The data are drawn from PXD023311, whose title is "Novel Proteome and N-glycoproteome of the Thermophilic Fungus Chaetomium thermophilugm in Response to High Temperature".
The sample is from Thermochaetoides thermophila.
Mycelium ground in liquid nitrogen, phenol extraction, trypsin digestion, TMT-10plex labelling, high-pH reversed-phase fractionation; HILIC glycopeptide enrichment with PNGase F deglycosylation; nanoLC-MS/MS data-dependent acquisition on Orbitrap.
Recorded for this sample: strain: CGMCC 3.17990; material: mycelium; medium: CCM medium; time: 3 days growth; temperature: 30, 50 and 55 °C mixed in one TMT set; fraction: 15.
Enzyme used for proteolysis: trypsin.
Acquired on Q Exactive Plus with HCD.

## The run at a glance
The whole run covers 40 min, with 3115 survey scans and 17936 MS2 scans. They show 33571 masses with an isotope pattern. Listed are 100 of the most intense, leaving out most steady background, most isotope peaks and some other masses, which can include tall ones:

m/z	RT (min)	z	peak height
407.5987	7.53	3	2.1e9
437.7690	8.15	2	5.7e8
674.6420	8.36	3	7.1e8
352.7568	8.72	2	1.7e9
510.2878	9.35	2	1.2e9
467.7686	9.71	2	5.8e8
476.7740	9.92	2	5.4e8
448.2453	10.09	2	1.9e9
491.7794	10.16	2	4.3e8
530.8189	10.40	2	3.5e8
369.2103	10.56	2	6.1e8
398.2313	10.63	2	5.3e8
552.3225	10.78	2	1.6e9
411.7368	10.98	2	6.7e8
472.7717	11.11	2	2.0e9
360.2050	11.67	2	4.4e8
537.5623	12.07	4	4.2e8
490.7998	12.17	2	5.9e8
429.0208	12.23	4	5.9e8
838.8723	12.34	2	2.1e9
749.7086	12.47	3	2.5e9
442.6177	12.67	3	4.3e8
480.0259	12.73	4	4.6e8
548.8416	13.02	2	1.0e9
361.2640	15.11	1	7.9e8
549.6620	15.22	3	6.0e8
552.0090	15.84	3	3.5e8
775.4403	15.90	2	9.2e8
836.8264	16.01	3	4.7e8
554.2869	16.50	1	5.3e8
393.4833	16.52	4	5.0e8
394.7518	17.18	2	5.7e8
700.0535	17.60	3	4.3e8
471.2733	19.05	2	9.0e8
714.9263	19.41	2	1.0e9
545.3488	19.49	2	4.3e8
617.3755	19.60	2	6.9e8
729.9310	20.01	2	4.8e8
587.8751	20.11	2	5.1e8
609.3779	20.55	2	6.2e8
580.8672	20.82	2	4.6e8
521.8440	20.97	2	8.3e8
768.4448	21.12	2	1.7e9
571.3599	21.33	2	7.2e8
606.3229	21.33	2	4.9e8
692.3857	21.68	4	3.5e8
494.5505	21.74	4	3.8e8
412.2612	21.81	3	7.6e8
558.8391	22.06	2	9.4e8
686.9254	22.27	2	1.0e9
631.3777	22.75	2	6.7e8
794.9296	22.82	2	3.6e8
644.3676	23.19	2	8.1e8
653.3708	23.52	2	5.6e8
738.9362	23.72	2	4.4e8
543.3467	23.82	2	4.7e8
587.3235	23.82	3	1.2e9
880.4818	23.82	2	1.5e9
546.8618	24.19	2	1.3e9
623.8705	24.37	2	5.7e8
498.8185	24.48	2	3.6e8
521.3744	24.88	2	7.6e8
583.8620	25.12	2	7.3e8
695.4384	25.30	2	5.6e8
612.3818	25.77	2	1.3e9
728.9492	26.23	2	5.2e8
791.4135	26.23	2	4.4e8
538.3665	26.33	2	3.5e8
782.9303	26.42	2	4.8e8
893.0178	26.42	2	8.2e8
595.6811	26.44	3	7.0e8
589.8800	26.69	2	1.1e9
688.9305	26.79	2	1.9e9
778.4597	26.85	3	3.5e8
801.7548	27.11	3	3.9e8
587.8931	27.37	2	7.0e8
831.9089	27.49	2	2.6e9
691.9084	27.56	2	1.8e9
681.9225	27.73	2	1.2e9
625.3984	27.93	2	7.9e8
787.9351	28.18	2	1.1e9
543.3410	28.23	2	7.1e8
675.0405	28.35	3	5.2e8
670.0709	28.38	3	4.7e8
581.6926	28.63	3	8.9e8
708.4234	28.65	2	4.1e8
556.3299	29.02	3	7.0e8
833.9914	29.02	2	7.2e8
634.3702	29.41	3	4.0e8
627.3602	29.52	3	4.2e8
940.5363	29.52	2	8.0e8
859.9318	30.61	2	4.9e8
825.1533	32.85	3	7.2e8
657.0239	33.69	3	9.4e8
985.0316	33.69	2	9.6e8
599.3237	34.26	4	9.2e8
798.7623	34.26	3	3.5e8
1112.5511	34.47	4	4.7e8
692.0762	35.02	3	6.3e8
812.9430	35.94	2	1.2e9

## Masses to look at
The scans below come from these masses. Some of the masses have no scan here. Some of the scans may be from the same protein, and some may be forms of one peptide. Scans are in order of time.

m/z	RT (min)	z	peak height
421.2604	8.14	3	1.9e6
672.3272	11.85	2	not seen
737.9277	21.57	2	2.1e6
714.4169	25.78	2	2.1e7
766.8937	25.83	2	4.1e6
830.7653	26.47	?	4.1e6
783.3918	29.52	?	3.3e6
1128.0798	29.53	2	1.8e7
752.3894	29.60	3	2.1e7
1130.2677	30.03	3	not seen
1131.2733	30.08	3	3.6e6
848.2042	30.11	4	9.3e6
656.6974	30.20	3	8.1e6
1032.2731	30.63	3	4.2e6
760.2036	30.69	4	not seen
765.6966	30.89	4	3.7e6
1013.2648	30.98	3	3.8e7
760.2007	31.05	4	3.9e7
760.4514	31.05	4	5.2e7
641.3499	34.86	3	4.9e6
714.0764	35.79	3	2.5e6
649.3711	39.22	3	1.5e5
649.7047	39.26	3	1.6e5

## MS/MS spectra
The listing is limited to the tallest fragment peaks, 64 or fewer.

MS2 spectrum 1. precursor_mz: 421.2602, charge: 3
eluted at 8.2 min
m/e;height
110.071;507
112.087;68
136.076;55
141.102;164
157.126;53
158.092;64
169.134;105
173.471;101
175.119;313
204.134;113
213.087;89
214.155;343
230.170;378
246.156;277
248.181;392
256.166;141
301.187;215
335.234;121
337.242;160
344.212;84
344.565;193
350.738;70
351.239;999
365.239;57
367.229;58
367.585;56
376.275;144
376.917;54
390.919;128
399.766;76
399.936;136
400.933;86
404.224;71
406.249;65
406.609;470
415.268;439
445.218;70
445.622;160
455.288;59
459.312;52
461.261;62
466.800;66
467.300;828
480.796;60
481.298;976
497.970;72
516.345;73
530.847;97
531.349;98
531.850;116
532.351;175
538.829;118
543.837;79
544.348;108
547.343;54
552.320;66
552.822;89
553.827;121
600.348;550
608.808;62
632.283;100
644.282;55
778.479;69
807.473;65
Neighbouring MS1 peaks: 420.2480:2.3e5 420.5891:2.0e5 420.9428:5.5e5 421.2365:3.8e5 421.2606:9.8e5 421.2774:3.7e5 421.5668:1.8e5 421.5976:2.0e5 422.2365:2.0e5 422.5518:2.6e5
Interpretation: no reliable match

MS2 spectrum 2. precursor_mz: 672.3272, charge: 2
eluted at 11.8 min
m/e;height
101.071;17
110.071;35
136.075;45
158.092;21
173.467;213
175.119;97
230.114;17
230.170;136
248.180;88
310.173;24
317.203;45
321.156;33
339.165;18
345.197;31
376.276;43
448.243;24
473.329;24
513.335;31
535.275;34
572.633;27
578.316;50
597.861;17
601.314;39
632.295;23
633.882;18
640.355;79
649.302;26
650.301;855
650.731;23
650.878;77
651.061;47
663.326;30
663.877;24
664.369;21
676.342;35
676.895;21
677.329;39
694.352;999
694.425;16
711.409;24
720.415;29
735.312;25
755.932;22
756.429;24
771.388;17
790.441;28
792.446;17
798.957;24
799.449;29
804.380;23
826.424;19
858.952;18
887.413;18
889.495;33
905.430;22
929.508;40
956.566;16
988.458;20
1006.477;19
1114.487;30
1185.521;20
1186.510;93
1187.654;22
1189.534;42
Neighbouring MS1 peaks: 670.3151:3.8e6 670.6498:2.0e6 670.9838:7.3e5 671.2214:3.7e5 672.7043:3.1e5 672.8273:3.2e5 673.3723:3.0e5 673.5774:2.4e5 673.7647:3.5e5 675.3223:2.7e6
Interpretation: [TMT6plex]-SMSDPGTTYR
P(correct): 0.99
Other candidates: none
Source protein: Pyruvate dehydrogenase E1 component subunit alpha, mitochondrial (CTHT_0069820, G0SHF3, Chaetomium thermophilum)
Matched peaks: 694.352 [y6] | 650.301 [b4] | 230.170 [intact tag] | 175.119 [y1] | 317.203 [b1] | 136.075 [Imm-Y] | 677.329 [y6-NH3] | 676.342 [y6-H2O] | 535.275 [b3] | 321.156 [y2-NH3] | 663.326 [p-H2O²⁺] | 448.243 [b2] | 804.380 [b6] | 632.295 [b4-H2O] | 905.430 [b7] | 158.092 [y1-NH3] | 988.458 [b8-H2O] | 1006.477 [b8] | 887.413 [b7-H2O] | 339.165 [y6-NH3²⁺]

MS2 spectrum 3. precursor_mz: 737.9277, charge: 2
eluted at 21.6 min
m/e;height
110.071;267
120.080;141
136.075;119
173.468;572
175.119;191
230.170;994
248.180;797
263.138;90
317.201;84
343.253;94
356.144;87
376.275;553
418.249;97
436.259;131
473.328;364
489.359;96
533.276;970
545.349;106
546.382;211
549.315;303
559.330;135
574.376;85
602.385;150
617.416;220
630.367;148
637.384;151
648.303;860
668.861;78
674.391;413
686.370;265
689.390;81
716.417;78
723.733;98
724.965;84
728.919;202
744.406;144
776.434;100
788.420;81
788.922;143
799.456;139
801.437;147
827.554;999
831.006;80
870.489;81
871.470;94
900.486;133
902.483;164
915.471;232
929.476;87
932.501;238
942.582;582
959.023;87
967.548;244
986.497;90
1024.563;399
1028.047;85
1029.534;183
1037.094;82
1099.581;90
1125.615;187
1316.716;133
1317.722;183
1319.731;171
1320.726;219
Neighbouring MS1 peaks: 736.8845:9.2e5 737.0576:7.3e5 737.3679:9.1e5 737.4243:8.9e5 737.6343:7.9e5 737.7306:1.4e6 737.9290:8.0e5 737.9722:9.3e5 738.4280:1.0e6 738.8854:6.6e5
Interpretation: [TMT6plex]-STN[Deamidated]DPIAGLK[TMT6plex]
P(correct): 0.99
Other candidates: none
Source protein: Pyruvate dehydrogenase E1 component subunit alpha, mitochondrial (CTHT_0069820, G0SHF3, Chaetomium thermophilum)
Matched peaks: 827.554 [y6] | 230.170 [intact tag] | 533.276 [b3] | 648.303 [b4] | 942.582 [y7] | 376.275 [y1] | 617.416 [y4] | 546.382 [y3] | 728.919 [p-H2O²⁺] | 418.249 [b2] | 489.359 [y2] | 1099.581 [b9] | 986.497 [b8] | 929.476 [b7] | 317.201 [b1]

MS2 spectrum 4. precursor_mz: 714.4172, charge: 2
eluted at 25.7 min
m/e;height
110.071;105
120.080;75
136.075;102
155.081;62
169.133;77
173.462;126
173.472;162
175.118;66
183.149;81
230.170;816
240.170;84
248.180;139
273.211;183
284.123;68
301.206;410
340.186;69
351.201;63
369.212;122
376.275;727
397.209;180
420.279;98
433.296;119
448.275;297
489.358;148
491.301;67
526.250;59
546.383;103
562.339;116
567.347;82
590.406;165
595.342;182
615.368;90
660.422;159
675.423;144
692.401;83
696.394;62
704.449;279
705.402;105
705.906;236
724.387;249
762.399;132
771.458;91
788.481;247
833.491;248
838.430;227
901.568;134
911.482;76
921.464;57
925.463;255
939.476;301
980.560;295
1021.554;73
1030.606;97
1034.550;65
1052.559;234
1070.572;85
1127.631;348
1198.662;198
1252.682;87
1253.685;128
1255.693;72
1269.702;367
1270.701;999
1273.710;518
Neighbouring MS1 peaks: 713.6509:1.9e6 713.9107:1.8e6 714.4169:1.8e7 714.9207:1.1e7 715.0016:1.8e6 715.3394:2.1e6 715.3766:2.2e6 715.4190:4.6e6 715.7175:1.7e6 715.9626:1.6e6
Interpretation: [TMT6plex]-AFFENTIK[TMT6plex]
P(correct): 0.99
Other candidates: none
Source protein: NADP-dependent oxidoreductase domain-containing protein (CTHT_0073980, G0SI00, Chaetomium thermophilum)
Matched peaks: 230.170 [intact tag] | 376.275 [y1] | 301.206 [b1] | 1127.631 [y7] | 939.476 [b6] | 448.275 [b2] | 980.560 [y6] | 704.449 [y4] | 724.387 [b4] | 833.491 [y5] | 705.906 [p-NH3²⁺] | 1052.559 [b7] | 838.430 [b5] | 273.211 [a1] | 595.342 [b3] | 590.406 [y3] | 489.358 [y2] | 420.279 [a2] | 567.347 [a3] | 911.482 [a6] | 120.080 [Imm-F] | 1034.550 [b7-H2O] | 696.394 [a4] | 921.464 [b6-H2O]

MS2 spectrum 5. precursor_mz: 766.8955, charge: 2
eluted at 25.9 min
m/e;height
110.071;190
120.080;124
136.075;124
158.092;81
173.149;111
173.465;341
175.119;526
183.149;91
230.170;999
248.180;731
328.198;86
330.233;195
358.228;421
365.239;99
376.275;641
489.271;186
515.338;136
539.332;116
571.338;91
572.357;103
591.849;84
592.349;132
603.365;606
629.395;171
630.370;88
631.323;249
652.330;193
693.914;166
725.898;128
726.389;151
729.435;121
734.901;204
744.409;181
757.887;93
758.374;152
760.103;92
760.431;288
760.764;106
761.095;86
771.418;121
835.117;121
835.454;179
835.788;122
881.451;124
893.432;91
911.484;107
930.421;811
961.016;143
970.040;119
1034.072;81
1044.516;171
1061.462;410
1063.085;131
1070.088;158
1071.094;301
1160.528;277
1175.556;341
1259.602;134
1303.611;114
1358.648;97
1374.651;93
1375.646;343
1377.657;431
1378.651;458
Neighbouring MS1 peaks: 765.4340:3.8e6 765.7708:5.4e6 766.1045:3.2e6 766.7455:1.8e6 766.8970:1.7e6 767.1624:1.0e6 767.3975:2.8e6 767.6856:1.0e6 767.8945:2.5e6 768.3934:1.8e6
Interpretation: [TMT6plex]-QMYYDMVVVR
P(correct): 0.99
Other candidates: none
Source protein: Pyruvate dehydrogenase E1 component subunit alpha, mitochondrial (CTHT_0069820, G0SHF3, Chaetomium thermophilum)
Matched peaks: 230.170 [intact tag] | 930.421 [b5] | 603.365 [y5] | 175.119 [y1] | 358.228 [b1] | 1061.462 [b6] | 1175.556 [y9] | 1160.528 [b7] | 330.233 [a1] | 652.330 [b3] | 489.271 [b2] | 1044.516 [y8] | 758.374 [p-NH3²⁺] | 1259.602 [b8] | 136.075 [Imm-Y] | 881.451 [y7] | 757.887 [p-H2O²⁺] | 158.092 [y1-NH3]

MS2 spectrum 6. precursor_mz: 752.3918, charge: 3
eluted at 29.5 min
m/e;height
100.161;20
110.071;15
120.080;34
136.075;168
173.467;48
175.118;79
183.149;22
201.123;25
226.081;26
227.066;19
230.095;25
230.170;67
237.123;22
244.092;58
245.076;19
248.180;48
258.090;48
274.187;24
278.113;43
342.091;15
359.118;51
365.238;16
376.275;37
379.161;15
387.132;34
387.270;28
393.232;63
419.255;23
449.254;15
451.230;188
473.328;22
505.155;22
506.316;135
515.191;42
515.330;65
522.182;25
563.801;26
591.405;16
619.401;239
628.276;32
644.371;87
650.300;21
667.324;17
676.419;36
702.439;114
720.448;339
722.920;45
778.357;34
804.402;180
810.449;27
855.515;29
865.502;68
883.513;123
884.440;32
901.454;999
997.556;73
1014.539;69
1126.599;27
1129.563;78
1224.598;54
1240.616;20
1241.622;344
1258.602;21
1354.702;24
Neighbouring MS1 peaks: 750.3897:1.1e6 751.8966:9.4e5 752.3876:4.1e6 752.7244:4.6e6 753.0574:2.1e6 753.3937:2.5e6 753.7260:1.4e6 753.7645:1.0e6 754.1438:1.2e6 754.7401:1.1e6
Interpretation: [TMT6plex]-YLLTYNEDIPC[Carbamidomethyl]EQLVR
P(correct): 0.99
Other candidates: none
Source protein: Proteasome subunit alpha type (CTHT_0064110, G0SEK9, Chaetomium thermophilum)
Matched peaks: 901.454 [y7] | 1241.622 [b8] | 720.448 [b4] | 619.401 [b3] | 451.230 [y7²⁺] | 804.402 [y6] | 136.075 [Imm-Y] | 506.316 [b2] | 883.513 [b5] | 702.439 [b4-H2O] | 644.371 [y5] | 175.118 [y1] | 1129.563 [y9] | 997.556 [b6] | 1014.539 [y8] | 865.502 [b5-H2O] | 230.170 [intact tag] | 515.330 [y4] | 393.232 [b1] | 244.092 [NE internal] | 1224.598 [b8-NH3] | 359.118 [NED internal] | 258.090 [PC[Carbamidomethyl] internal] | 278.113 [YN internal] | 515.191 [PC[Carbamidomethyl]EQ internal] | 387.132 [PC[Carbamidomethyl]E internal] | 628.276 [PC[Carbamidomethyl]EQL internal] | 855.515 [a5] | 387.270 [y3] | 1126.599 [b7] | 226.081 [NE-H2O internal] | 522.182 [YNED internal] | 230.095 [PC[Carbamidomethyl]-CO internal] | 1354.702 [b9] | 274.187 [y2] | 1258.602 [y10] | 245.076 [ED internal] | 227.066 [ED-H2O internal] | 591.405 [a3] | 365.238 [a1] | 379.161 [TYN internal]

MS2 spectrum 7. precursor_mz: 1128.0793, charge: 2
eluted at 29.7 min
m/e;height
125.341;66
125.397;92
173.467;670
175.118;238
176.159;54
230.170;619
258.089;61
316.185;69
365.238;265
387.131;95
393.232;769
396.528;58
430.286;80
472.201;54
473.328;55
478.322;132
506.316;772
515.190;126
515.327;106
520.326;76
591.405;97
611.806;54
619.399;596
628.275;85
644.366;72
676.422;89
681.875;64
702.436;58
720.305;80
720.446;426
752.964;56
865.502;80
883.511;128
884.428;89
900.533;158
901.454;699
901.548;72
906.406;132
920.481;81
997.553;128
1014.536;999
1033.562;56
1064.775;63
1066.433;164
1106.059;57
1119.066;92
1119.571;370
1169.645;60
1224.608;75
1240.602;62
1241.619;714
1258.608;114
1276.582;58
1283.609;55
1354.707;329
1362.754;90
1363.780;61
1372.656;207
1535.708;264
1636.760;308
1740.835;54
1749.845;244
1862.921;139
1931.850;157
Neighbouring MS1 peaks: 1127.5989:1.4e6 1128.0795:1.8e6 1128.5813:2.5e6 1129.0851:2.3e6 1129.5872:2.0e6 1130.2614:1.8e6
Same neutral mass as scan 6, at another charge and at about the same time. The peaks in common include that scan's b8, b9, y1, y4, y5, y7, y8 and y10.
Interpretation: [TMT6plex]-YLLTYNEDIPC[Carbamidomethyl]EQLVR
P(correct): 0.99
Other candidates: none
Source protein: Proteasome subunit alpha type (CTHT_0064110, G0SEK9, Chaetomium thermophilum)
Matched peaks: 1014.536 [y8] | 506.316 [b2] | 393.232 [b1] | 1241.619 [b8] | 901.454 [y7] | 230.170 [intact tag] | 619.399 [b3] | 720.446 [b4] | 1119.571 [p-NH3²⁺] | 1354.707 [b9] | 1636.760 [y13] | 365.238 [a1] | 1535.708 [y12] | 1749.845 [y14] | 175.118 [y1] | 1372.656 [y11] | 1862.921 [y15] | 478.322 [a2] | 883.511 [b5] | 997.553 [b6] | 515.190 [PC[Carbamidomethyl]EQ internal] | 1258.608 [y10] | 515.327 [y4] | 591.405 [a3] | 387.131 [PC[Carbamidomethyl]E internal] | 1119.066 [p-H2O²⁺] | 884.428 [y7-NH3] | 628.275 [PC[Carbamidomethyl]EQL internal] | 865.502 [b5-H2O] | 644.366 [y5] | 1240.602 [y10-H2O] | 258.089 [PC[Carbamidomethyl] internal] | 702.436 [b4-H2O] | 472.201 [NEDI internal] | 1740.835 [b12]

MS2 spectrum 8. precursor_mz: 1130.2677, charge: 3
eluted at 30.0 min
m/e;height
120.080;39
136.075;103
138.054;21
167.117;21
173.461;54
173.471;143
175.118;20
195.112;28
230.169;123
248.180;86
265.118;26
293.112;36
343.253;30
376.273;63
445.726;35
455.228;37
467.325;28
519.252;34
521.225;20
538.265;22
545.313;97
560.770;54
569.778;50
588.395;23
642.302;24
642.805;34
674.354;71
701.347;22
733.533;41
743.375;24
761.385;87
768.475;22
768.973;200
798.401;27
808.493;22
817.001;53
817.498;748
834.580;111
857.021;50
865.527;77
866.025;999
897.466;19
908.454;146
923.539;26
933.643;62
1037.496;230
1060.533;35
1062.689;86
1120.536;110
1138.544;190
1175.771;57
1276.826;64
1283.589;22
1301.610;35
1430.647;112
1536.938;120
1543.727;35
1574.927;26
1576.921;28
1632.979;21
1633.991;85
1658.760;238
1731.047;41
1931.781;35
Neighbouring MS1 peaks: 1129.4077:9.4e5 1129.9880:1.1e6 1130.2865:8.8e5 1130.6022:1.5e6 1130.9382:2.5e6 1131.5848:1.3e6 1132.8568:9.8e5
Interpretation: [TMT6plex]-LSDESFETYELDPPPYTLEVTK[TMT6plex]K[TMT6plex]
P(correct): 0.99
Other candidates: none
Source protein: Pyruvate dehydrogenase E1 component subunit alpha, mitochondrial (CTHT_0069820, G0SHF3, Chaetomium thermophilum)
Matched peaks: 866.025 [y11²⁺] | 817.498 [y10²⁺] | 1658.760 [b12] | 1037.496 [b7] | 768.973 [y9²⁺] | 1138.544 [b8] | 908.454 [b6] | 230.169 [intact tag] | 1536.938 [y9] | 1430.647 [b10] | 834.580 [y3] | 1120.536 [b8-H2O] | 136.075 [Imm-Y] | 545.313 [b3] | 761.385 [b5] | 1062.689 [y5] | 1633.991 [y10] | 674.354 [b4] | 1276.826 [y7] | 376.273 [y1] | 933.643 [y4] | 1175.771 [y6] | 857.021 [y11-H2O²⁺] | 1731.047 [y11] | 733.533 [y2] | 120.080 [Imm-F] | 455.228 [PPPY internal] | 293.112 [YE internal] | 1301.610 [b9] | 1543.727 [b11] | 343.253 [b1] | 195.112 [PP internal] | 467.325 [y4²⁺] | 923.539 [y12²⁺] | 265.118 [TY internal] | 743.375 [b5-H2O] | 588.395 [y6²⁺] | 808.493 [y10-H2O²⁺] | 1283.589 [b9-H2O] | 701.347 [PPYTLE internal] | 167.117 [PP-CO internal] | 521.225 [YELD internal]

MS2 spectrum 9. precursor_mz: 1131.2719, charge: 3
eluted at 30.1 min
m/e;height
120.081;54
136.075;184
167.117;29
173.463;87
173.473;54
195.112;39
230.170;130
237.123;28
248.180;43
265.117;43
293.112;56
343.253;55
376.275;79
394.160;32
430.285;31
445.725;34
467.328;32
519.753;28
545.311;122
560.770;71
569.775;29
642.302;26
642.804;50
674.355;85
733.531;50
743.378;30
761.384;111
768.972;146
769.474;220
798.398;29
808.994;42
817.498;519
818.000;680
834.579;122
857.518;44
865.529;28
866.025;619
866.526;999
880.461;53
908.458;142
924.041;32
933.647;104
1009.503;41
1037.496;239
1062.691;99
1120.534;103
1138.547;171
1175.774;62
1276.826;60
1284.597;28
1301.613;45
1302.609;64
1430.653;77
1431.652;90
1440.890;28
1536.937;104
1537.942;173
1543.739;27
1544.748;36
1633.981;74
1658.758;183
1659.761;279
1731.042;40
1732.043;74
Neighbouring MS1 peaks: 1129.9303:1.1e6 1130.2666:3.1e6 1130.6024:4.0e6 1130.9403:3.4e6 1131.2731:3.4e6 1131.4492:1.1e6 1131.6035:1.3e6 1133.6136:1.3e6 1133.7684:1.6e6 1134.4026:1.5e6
Interpretation: [TMT6plex]-LSDESFETYELDPPPYTLEVTK[TMT6plex]K[TMT6plex] at M+3
P(correct): 0.99
Other candidates: none
Source protein: Pyruvate dehydrogenase E1 component subunit alpha, mitochondrial (CTHT_0069820, G0SHF3, Chaetomium thermophilum)
Matched peaks: 866.526 [y11²⁺ M+1] | 818.000 [y10²⁺ M+1] | 866.025 [y11²⁺] | 817.498 [y10²⁺] | 1659.761 [b12 M+1] | 1037.496 [b7] | 769.474 [y9²⁺ M+1] | 136.075 [Imm-Y] | 1658.758 [b12] | 1537.942 [y9 M+1] | 1138.547 [b8] | 768.972 [y9²⁺] | 908.458 [b6] | 230.170 [intact tag] | 834.579 [y3] | 545.311 [b3] | 761.384 [b5] | 1536.937 [y9] | 933.647 [y4] | 1120.534 [b8-H2O] | 1062.691 [y5] | 1431.652 [b10 M+1] | 674.355 [b4] | 376.275 [y1] | 1430.653 [b10] | 1732.043 [y11 M+1] | 1633.981 [y10] | 1302.609 [b9 M+1] | 1175.774 [y6] | 1276.826 [y7] | 293.112 [YE internal] | 343.253 [b1] | 120.081 [Imm-F] | 880.461 [a6] | 733.531 [y2] | 1301.613 [b9] | 857.518 [y11-NH3²⁺] | 265.117 [TY internal] | 1009.503 [a7] | 1731.042 [y11] | 195.112 [PP internal] | 1544.748 [b11 M+1] | 394.160 [ETY internal] | 467.328 [y4²⁺] | 430.285 [b2] | 743.378 [b5-H2O] | 167.117 [PP-CO internal] | 237.123 [TY-CO internal] | 1543.739 [b11]

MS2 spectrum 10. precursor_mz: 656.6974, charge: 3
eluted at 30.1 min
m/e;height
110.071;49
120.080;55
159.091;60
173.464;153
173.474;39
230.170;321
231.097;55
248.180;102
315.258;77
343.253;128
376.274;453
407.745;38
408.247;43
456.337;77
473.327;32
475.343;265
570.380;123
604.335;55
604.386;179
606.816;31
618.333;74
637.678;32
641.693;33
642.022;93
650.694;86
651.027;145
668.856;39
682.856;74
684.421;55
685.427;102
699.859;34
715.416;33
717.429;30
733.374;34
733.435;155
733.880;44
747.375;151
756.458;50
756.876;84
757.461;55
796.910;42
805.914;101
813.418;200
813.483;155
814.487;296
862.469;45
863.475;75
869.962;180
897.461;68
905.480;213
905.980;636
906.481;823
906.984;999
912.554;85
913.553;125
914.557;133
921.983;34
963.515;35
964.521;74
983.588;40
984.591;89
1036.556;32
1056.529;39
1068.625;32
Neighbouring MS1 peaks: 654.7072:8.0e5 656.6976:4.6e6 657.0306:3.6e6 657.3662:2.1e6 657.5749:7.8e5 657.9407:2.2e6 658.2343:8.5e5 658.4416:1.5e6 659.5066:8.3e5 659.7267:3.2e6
Interpretation: [TMT6plex]-IINWGVATEEEVK[TMT6plex] with a sodium ion in place of a proton (+21.982 Da); the site is not settled
P(correct): 0.90
Other candidates: none
Source protein: Pyruvate dehydrogenase E1 component subunit alpha, mitochondrial (CTHT_0069820, G0SHF3, Chaetomium thermophilum)
Matched peaks: 376.274 [y1] | 230.170 [intact tag] | 475.343 [y2] | 813.418 [y12²⁺] | 604.386 [y3] | 813.483 [b5] | 733.435 [y4] | 651.027 [p-NH3³⁺] | 343.253 [b1] | 570.380 [b3] | 650.694 [p-H2O³⁺] | 912.554 [b6] | 756.876 [y11²⁺] | 456.337 [b2] | 315.258 [a1] | 159.091 [Imm-W] | 756.458 [b4] | 983.588 [b7] | 1056.529 [y7] | 699.859 [y10²⁺] | 715.416 [y4-H2O] | 606.816 [y9²⁺]

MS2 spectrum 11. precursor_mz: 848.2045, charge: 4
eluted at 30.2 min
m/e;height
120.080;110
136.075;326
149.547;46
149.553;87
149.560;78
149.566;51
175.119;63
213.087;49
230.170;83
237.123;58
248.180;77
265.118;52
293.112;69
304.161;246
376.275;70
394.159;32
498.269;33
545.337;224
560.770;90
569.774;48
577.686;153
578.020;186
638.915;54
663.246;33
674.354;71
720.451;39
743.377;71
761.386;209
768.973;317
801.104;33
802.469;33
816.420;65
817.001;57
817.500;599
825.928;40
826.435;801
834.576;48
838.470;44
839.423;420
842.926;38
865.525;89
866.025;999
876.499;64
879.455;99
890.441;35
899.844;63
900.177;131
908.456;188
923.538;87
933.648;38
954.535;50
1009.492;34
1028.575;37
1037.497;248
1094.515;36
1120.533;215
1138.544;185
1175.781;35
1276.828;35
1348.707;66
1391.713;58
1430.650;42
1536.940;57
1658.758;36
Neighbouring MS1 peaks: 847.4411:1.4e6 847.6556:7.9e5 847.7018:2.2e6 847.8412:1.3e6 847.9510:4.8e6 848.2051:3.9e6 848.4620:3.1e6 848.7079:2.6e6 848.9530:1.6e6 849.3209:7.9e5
Interpretation: [TMT6plex]-LSDESFETYELDPPPYTLEVTK[TMT6plex]K[TMT6plex] at M+1
P(correct): 0.99
Other candidates: none
Source protein: Pyruvate dehydrogenase E1 component subunit alpha, mitochondrial (CTHT_0069820, G0SHF3, Chaetomium thermophilum)
Matched peaks: 866.025 [y11²⁺] | 817.500 [y10²⁺] | 136.075 [Imm-Y] | 768.973 [y9²⁺] | 1037.497 [b7] | 545.337 [y10³⁺] | 1120.533 [b8-H2O] | 761.386 [b5] | 908.456 [b6] | 578.020 [y11³⁺ M+1] | 1138.544 [b8] | 577.686 [y11³⁺] | 120.080 [Imm-F] | 923.538 [y12²⁺] | 230.170 [intact tag] | 674.354 [b4] | 743.377 [b5-H2O] | 376.275 [y1] | 293.112 [YE internal] | 237.123 [TY-CO internal] | 1536.940 [y9] | 638.915 [y7²⁺] | 265.118 [TY internal] | 213.087 [DP internal] | 834.576 [y3] | 1430.650 [b10] | 720.451 [y8²⁺] | 933.648 [y4] | 1658.758 [b12] | 1276.828 [y7] | 890.441 [b6-H2O] | 1175.781 [y6] | 394.159 [ETY internal]

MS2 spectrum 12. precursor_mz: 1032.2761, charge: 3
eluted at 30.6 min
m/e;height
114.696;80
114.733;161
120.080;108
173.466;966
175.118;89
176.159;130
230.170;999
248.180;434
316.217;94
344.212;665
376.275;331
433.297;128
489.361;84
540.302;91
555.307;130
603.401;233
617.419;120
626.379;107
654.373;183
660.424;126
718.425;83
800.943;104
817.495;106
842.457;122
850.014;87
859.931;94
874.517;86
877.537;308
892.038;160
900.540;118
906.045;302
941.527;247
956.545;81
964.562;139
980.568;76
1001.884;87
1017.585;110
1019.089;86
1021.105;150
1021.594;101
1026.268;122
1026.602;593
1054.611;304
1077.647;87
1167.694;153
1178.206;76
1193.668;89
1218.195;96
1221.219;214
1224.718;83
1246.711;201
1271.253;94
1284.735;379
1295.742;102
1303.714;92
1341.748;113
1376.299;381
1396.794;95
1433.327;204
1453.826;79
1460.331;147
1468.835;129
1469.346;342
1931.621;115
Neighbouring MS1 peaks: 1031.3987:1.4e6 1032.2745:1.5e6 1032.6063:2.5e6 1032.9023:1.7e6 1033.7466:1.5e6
Interpretation: [TMT6plex]-NPNVSTVILGATK[TMT6plex]PE[Carbamidomethyl]QIVDNLK[TMT6plex]
P(correct): 0.70
Other candidates: none
Source protein: NADP-dependent oxidoreductase domain-containing protein (CTHT_0073980, G0SI00, Chaetomium thermophilum), if the peptide is right
Matched peaks: 230.170 [intact tag] | 344.212 [b1] | 1026.602 [p-NH3³⁺] | 1376.299 [y21²⁺] | 376.275 [y1] | 877.537 [b13²⁺] | 1054.611 [b8] | 941.527 [b7] | 603.401 [y3] | 1221.219 [y18²⁺] | 1246.711 [b19²⁺] | 654.373 [b4] | 1167.694 [b9] | 1021.105 [y14²⁺] | 964.562 [y13²⁺] | 555.307 [b3] | 1026.268 [p-H2O³⁺] | 842.457 [b6] | 900.540 [y11²⁺] | 1341.748 [y9] | 626.379 [a4] | 817.495 [y5] | 1295.742 [b11] | 1396.794 [b12] | 316.217 [a1] | 1303.714 [b20²⁺] | 1077.647 [y15²⁺] | 850.014 [y10²⁺] | 1019.089 [b15²⁺] | 489.361 [y2] | 1224.718 [b10] | 718.425 [y4]

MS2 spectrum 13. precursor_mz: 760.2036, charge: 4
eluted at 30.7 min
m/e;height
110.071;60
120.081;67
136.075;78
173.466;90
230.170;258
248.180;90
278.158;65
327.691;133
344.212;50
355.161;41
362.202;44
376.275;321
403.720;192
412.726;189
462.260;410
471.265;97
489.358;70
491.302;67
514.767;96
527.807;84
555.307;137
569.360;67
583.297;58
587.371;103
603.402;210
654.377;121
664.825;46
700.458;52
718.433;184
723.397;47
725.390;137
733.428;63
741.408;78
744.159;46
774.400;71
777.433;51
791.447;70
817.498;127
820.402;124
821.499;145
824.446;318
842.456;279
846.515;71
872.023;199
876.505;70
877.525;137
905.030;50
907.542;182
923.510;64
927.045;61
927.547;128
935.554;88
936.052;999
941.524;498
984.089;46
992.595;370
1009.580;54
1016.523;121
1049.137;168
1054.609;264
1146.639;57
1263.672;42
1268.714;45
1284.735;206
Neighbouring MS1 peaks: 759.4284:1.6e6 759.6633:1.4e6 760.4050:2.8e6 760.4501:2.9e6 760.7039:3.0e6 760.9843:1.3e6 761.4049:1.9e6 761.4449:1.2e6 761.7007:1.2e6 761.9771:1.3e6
Interpretation: [TMT6plex]-NPNVSTVILGATK[TMT6plex]PEQIVDNLK[TMT6plex]
P(correct): 0.99
Other candidates: none
Source protein: NADP-dependent oxidoreductase domain-containing protein (CTHT_0073980, G0SI00, Chaetomium thermophilum)
Matched peaks: 936.052 [y13²⁺] | 941.524 [b7] | 992.595 [y14²⁺] | 376.275 [y1] | 824.446 [b6-H2O] | 842.456 [b6] | 1054.609 [b8] | 230.170 [intact tag] | 603.402 [y3] | 1284.735 [y9] | 872.023 [y11²⁺] | 718.433 [y4] | 907.542 [y12²⁺] | 1049.137 [y15²⁺] | 821.499 [y10²⁺] | 877.525 [b13²⁺] | 555.307 [b3] | 927.547 [y13-NH3²⁺] | 817.498 [y5] | 654.377 [b4] | 587.371 [GATK[TMT6plex] internal] | 741.408 [b5] | 489.358 [y2] | 923.510 [b7-H2O] | 927.045 [y13-H2O²⁺] | 344.212 [b1] | 723.397 [b5-H2O] | 984.089 [y14-NH3²⁺] | 355.161 [PEQ internal]

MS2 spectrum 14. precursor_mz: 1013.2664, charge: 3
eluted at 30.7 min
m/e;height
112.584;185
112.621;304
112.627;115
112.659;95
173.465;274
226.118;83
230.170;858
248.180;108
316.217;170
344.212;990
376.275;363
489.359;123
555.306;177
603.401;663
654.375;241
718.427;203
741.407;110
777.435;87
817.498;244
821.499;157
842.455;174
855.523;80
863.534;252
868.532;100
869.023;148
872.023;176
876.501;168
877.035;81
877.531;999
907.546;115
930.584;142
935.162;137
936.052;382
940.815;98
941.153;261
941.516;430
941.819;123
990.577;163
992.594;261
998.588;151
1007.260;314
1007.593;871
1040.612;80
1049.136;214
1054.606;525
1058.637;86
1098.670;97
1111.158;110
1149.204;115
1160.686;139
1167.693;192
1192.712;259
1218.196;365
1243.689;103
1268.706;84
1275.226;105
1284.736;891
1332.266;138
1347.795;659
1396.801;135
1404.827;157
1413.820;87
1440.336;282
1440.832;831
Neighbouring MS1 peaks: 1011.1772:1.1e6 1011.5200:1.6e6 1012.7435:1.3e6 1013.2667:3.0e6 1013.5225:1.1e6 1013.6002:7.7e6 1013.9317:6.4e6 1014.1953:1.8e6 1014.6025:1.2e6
Same neutral mass as scan 13, at another charge and at about the same time. Shared peaks include that scan's y5, y9, y10²⁺, y11²⁺, y12²⁺, y13²⁺, y14²⁺ and y15²⁺.
Interpretation: [TMT6plex]-NPNVSTVILGATK[TMT6plex]PEQIVDNLK[TMT6plex]
P(correct): 0.99
Other candidates: none
Source protein: NADP-dependent oxidoreductase domain-containing protein (CTHT_0073980, G0SI00, Chaetomium thermophilum)
Matched peaks: 877.531 [b13²⁺] | 344.212 [b1] | 1284.736 [y9] | 1007.593 [p-NH3³⁺] | 230.170 [intact tag] | 603.401 [y3] | 1347.795 [y21²⁺] | 1054.606 [b8] | 941.516 [b7] | 936.052 [y13²⁺] | 1218.196 [b19²⁺] | 376.275 [y1] | 1007.260 [p-H2O³⁺] | 992.594 [y14²⁺] | 1192.712 [y18²⁺] | 817.498 [y5] | 654.375 [b4] | 1049.136 [y15²⁺] | 718.427 [y4] | 1167.693 [b9] | 555.306 [b3] | 872.023 [y11²⁺] | 842.455 [b6] | 316.217 [a1] | 990.577 [b15²⁺] | 821.499 [y10²⁺] | 869.023 [b13-NH3²⁺] | 930.584 [y6] | 1160.686 [b18²⁺] | 1396.801 [b12] | 489.359 [y2] | 907.546 [y12²⁺] | 1149.204 [y17²⁺] | 741.407 [b5] | 1111.158 [b17²⁺] | 1275.226 [b20²⁺] | 868.532 [b13-H2O²⁺] | 1098.670 [y16²⁺] | 1058.637 [y7]

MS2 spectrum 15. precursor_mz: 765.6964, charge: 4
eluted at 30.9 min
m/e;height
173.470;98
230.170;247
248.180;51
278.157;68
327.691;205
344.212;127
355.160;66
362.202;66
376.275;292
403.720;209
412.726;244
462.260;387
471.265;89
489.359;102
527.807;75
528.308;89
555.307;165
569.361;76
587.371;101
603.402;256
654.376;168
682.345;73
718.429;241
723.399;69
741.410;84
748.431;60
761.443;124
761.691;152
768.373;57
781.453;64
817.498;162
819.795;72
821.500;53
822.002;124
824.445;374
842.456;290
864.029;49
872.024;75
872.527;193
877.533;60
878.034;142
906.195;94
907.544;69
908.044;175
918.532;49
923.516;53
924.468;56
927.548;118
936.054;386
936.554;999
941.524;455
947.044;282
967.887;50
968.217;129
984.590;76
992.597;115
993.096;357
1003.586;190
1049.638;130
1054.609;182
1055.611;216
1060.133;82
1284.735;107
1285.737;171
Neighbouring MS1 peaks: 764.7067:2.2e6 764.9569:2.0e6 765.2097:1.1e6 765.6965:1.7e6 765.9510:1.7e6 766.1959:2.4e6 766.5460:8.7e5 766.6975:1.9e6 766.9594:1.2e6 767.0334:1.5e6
Interpretation: unassigned

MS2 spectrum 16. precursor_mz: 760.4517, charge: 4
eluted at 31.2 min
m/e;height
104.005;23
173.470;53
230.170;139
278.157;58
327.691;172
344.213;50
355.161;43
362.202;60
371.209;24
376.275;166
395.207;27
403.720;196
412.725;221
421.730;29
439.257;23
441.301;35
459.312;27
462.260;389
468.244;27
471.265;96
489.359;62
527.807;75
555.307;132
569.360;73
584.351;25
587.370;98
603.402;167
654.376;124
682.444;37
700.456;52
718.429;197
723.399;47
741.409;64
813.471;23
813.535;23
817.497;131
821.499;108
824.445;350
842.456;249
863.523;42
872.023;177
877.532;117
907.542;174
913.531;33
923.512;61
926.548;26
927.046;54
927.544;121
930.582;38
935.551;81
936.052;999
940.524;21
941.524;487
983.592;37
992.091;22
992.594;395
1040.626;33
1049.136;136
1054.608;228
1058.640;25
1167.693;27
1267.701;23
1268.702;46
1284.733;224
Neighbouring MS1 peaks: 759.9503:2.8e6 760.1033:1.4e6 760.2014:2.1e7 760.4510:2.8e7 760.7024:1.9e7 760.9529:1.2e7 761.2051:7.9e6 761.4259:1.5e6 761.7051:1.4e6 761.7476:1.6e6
Interpretation: [TMT6plex]-NPNVSTVILGATK[TMT6plex]PEQIVDNLK[TMT6plex] at M+1
P(correct): 0.99
Other candidates: none
Source protein: NADP-dependent oxidoreductase domain-containing protein (CTHT_0073980, G0SI00, Chaetomium thermophilum)
Matched peaks: 936.052 [y13²⁺] | 941.524 [b7] | 992.594 [y14²⁺] | 824.445 [b6-H2O] | 842.456 [b6] | 1054.608 [b8] | 1284.733 [y9] | 718.429 [y4] | 872.023 [y11²⁺] | 907.542 [y12²⁺] | 603.402 [y3] | 376.275 [y1] | 230.170 [intact tag] | 1049.136 [y15²⁺] | 555.307 [b3] | 817.497 [y5] | 654.376 [b4] | 927.544 [y13-NH3²⁺] | 877.532 [b13²⁺] | 821.499 [y10²⁺] | 587.370 [GATK[TMT6plex] internal] | 741.409 [b5] | 489.359 [y2] | 923.512 [b7-H2O] | 927.046 [y13-H2O²⁺] | 344.213 [b1] | 723.399 [b5-H2O] | 1268.702 [y9-NH3 M+1] | 355.161 [PEQ internal] | 930.582 [y6] | 983.592 [y14-H2O²⁺] | 441.301 [TK[TMT6plex]-H2O internal] | 913.531 [a7] | 1040.626 [y7-H2O] | 1167.693 [b9] | 459.312 [TK[TMT6plex] internal] | 468.244 [PEQI internal] | 1058.640 [y7] | 1267.701 [y9-NH3]

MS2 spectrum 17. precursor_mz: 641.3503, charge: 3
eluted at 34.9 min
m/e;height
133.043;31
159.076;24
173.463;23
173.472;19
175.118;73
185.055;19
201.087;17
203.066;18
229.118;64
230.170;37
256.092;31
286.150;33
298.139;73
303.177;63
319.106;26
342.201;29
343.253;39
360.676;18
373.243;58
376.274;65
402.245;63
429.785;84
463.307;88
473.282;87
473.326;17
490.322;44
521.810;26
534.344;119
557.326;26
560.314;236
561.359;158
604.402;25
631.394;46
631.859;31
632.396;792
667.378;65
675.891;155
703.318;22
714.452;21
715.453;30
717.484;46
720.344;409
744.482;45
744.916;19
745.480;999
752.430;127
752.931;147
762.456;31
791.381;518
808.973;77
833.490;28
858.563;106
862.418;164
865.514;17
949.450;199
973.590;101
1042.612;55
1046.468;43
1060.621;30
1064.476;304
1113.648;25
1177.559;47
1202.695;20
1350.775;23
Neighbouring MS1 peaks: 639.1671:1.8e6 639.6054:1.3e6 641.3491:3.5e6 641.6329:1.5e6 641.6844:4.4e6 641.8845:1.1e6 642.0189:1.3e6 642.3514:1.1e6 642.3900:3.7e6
Interpretation: [TMT6plex]-LFAALIDSAAC[Carbamidomethyl]SAVQR
P(correct): 0.99
Other candidates: none
Source protein: Nucleoporin NUP188 (NUP188, G0SFH5, Chaetomium thermophilum)
Matched peaks: 745.480 [b5] | 632.396 [b4] | 791.381 [y7] | 720.344 [y6] | 1064.476 [y10] | 560.314 [y5] | 949.450 [y9] | 862.418 [y8] | 561.359 [b3] | 858.563 [b6] | 973.590 [b7] | 473.282 [y4] | 175.118 [y1] | 229.118 [ID internal] | 402.245 [y3] | 303.177 [y2] | 1042.612 [b8-H2O] | 1177.559 [y11] | 717.484 [a5] | 490.322 [b2] | 1046.468 [y10-H2O] | 343.253 [b1] | 230.170 [intact tag] | 286.150 [y2-NH3] | 133.043 [Imm-C(cam)] | 1060.621 [b8] | 342.201 [LID internal] | 319.106 [AC[Carbamidomethyl]S internal] | 1113.648 [b9-H2O] | 604.402 [a4] | 159.076 [SA internal] | 703.318 [y6-NH3] | 1202.695 [b10] | 185.055 [DS-H2O internal] | 360.676 [y6²⁺] | 203.066 [DS internal]

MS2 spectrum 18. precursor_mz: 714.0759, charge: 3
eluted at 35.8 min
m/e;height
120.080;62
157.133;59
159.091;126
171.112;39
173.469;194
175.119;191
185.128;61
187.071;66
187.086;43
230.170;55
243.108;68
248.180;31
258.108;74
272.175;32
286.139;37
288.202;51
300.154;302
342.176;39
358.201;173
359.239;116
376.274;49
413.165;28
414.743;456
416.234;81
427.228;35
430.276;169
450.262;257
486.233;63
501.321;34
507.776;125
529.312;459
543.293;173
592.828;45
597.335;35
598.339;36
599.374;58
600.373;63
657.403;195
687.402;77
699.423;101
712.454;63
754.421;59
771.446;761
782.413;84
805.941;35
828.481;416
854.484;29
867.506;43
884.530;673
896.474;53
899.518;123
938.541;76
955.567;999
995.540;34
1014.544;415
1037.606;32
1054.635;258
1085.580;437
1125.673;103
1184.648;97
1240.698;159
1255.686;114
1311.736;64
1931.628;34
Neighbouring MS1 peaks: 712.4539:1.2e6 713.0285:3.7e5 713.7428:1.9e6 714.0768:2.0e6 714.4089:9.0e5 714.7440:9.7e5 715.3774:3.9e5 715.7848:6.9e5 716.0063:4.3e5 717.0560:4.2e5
Interpretation: [TMT6plex]-DALWLADAVAINQVAALR at M+1
P(correct): 0.99
Other candidates: none
Source protein: Nucleoporin NUP188 (NUP188, G0SFH5, Chaetomium thermophilum)
Matched peaks: 955.567 [y9] | 771.446 [y7] | 884.530 [y8] | 529.312 [b3] | 1085.580 [b8] | 828.481 [b5] | 1014.544 [b7] | 300.154 [LAD internal] | 1054.635 [y10] | 657.403 [y6] | 175.119 [y1] | 430.276 [y4] | 1240.698 [y12] | 159.091 [Imm-W] | 899.518 [b6] | 359.239 [y3] | 1255.686 [b10] | 1125.673 [y11] | 1184.648 [b9] | 416.234 [b2] | 938.541 [y9-NH3] | 258.108 [ADA internal] | 243.108 [NQ internal] | 187.071 [AD internal] | 1311.736 [y13] | 486.233 [WLAD internal] | 185.128 [AL internal] | 754.421 [y7-NH3] | 157.133 [AL-CO internal] | 230.170 [intact tag] | 288.202 [y2] | 867.506 [y8-NH3] | 342.176 [NQV internal] | 171.112 [AV internal] | 286.139 [DAV internal] | 427.228 [AINQ internal] | 501.321 [a3] | 1037.606 [y10-NH3]

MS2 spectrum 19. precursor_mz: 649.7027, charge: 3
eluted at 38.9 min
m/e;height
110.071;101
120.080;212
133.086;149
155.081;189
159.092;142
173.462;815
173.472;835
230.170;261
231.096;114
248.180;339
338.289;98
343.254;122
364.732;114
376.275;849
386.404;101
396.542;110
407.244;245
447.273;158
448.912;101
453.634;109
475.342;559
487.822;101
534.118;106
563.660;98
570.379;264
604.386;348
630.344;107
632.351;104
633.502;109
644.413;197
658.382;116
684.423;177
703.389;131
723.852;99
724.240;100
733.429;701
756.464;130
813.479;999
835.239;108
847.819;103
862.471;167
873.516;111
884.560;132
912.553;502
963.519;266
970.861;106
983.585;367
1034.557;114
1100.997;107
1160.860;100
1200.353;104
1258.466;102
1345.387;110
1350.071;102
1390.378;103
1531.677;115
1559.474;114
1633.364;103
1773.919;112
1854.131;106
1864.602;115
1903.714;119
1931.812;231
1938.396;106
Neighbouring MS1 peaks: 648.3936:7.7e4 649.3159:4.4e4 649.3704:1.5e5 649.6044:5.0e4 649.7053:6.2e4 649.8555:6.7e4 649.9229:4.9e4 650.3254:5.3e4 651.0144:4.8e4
Interpretation: [TMT6plex]-IINWGVATEEEVK[TMT6plex] at M+1
P(correct): 0.99
Other candidates: none
Source protein: Pyruvate dehydrogenase E1 component subunit alpha, mitochondrial (CTHT_0069820, G0SHF3, Chaetomium thermophilum)
Matched peaks: 813.479 [b5] | 376.275 [y1] | 733.429 [y4] | 475.342 [y2] | 912.553 [b6] | 983.585 [b7] | 604.386 [y3] | 963.519 [y6] | 570.379 [b3] | 230.170 [intact tag] | 862.471 [y5] | 159.092 [Imm-W] | 884.560 [a6] | 756.464 [b4] | 343.254 [b1] | 231.096 [TE internal] | 1034.557 [y7]

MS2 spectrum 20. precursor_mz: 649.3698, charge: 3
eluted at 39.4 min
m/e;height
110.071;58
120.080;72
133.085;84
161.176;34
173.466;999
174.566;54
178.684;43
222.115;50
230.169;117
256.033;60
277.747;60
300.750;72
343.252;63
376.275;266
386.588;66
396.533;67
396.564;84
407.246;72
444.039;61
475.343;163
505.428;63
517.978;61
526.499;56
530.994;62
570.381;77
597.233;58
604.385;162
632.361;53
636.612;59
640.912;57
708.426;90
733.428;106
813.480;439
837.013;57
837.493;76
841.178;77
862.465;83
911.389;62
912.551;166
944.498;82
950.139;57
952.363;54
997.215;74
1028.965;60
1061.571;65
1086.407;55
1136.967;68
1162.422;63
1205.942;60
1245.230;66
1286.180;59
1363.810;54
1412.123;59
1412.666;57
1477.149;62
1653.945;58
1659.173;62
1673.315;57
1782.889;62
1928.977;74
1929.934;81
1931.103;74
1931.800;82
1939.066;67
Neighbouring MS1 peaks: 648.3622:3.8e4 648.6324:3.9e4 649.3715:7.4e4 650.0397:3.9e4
Compared with scan 10, this peptide measures about 21.98 Da lighter. Recurring here: scan 10's b1, b3, b5, b6, y1, y2, y3 and y4.
Interpretation: [TMT6plex]-IINWGVATEEEVK[TMT6plex]
P(correct): 0.99
Other candidates: none
Source protein: Pyruvate dehydrogenase E1 component subunit alpha, mitochondrial (CTHT_0069820, G0SHF3, Chaetomium thermophilum)
Matched peaks: 813.480 [b5] | 376.275 [y1] | 912.551 [b6] | 475.343 [y2] | 604.385 [y3] | 230.169 [intact tag] | 733.428 [y4] | 862.465 [y5] | 570.381 [b3] | 343.252 [b1]

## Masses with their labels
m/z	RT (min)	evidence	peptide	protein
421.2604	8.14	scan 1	not assigned	-
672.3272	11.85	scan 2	[TMT6plex]-SMSDPGTTYR	CTHT_0069820
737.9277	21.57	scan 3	[TMT6plex]-STN[Deamidated]DPIAGLK[TMT6plex]	CTHT_0069820
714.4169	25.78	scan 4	[TMT6plex]-AFFENTIK[TMT6plex]	NADP-dependent oxidoreductase domain-containing protein (G0SI00)
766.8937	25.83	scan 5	[TMT6plex]-QMYYDMVVVR	CTHT_0069820
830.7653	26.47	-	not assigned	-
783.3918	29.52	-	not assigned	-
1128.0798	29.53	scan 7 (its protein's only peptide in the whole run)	[TMT6plex]-YLLTYNEDIPC[Carbamidomethyl]EQLVR	Proteasome subunit alpha type (G0SEK9) (rests on one peptide)
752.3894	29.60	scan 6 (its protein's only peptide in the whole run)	[TMT6plex]-YLLTYNEDIPC[Carbamidomethyl]EQLVR	Proteasome subunit alpha type (G0SEK9) (rests on one peptide)
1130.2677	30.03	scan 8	[TMT6plex]-LSDESFETYELDPPPYTLEVTK[TMT6plex]K[TMT6plex]	CTHT_0069820
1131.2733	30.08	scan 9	[TMT6plex]-LSDESFETYELDPPPYTLEVTK[TMT6plex]K[TMT6plex] at M+3	CTHT_0069820
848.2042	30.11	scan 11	[TMT6plex]-LSDESFETYELDPPPYTLEVTK[TMT6plex]K[TMT6plex] at M+1	CTHT_0069820
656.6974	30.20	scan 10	[TMT6plex]-IINWGVATEEEVK[TMT6plex] and a sodium ion in place of a proton (+21.982 Da), position not fixed by the fragments	CTHT_0069820
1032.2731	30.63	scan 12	[TMT6plex]-NPNVSTVILGATK[TMT6plex]PE[Carbamidomethyl]QIVDNLK[TMT6plex] (uncertain)	NADP-dependent oxidoreductase domain-containing protein (G0SI00), if the peptide is right
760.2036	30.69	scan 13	[TMT6plex]-NPNVSTVILGATK[TMT6plex]PEQIVDNLK[TMT6plex]	NADP-dependent oxidoreductase domain-containing protein (G0SI00)
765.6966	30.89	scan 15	not assigned	-
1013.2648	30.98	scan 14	[TMT6plex]-NPNVSTVILGATK[TMT6plex]PEQIVDNLK[TMT6plex]	NADP-dependent oxidoreductase domain-containing protein (G0SI00)
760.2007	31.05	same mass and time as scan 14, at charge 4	[TMT6plex]-NPNVSTVILGATK[TMT6plex]PEQIVDNLK[TMT6plex]	NADP-dependent oxidoreductase domain-containing protein (G0SI00)
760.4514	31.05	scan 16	[TMT6plex]-NPNVSTVILGATK[TMT6plex]PEQIVDNLK[TMT6plex] at M+1	NADP-dependent oxidoreductase domain-containing protein (G0SI00)
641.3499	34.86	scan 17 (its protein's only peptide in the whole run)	[TMT6plex]-LFAALIDSAAC[Carbamidomethyl]SAVQR	NUP188 (rests on one peptide)
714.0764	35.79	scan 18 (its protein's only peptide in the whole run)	[TMT6plex]-DALWLADAVAINQVAALR at M+1	NUP188 (rests on one peptide)
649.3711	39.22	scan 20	[TMT6plex]-IINWGVATEEEVK[TMT6plex]	CTHT_0069820
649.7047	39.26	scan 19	[TMT6plex]-IINWGVATEEEVK[TMT6plex] at M+1	CTHT_0069820

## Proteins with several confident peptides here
- Scans 2, 3, 5, 8, 9, 10, 11, 19 and 20: 5 peptides of Pyruvate dehydrogenase E1 component subunit alpha, mitochondrial (CTHT_0069820, G0SHF3, Chaetomium thermophilum). These scans cover residues 56-78, 82-91, 312-321, 331-340 and 343-355 of its 411 residues.
- Scans 4, 13, 14 and 16: 2 peptides of NADP-dependent oxidoreductase domain-containing protein (CTHT_0073980, G0SI00, Chaetomium thermophilum). These scans cover residues 252-259 and 298-319 of its 353 residues. Scan 12 may belong here too.
- Scans 17 and 18: 2 peptides of Nucleoporin NUP188 (NUP188, G0SFH5, Chaetomium thermophilum). These scans cover residues 95-112 and 867-882 of its 1858 residues.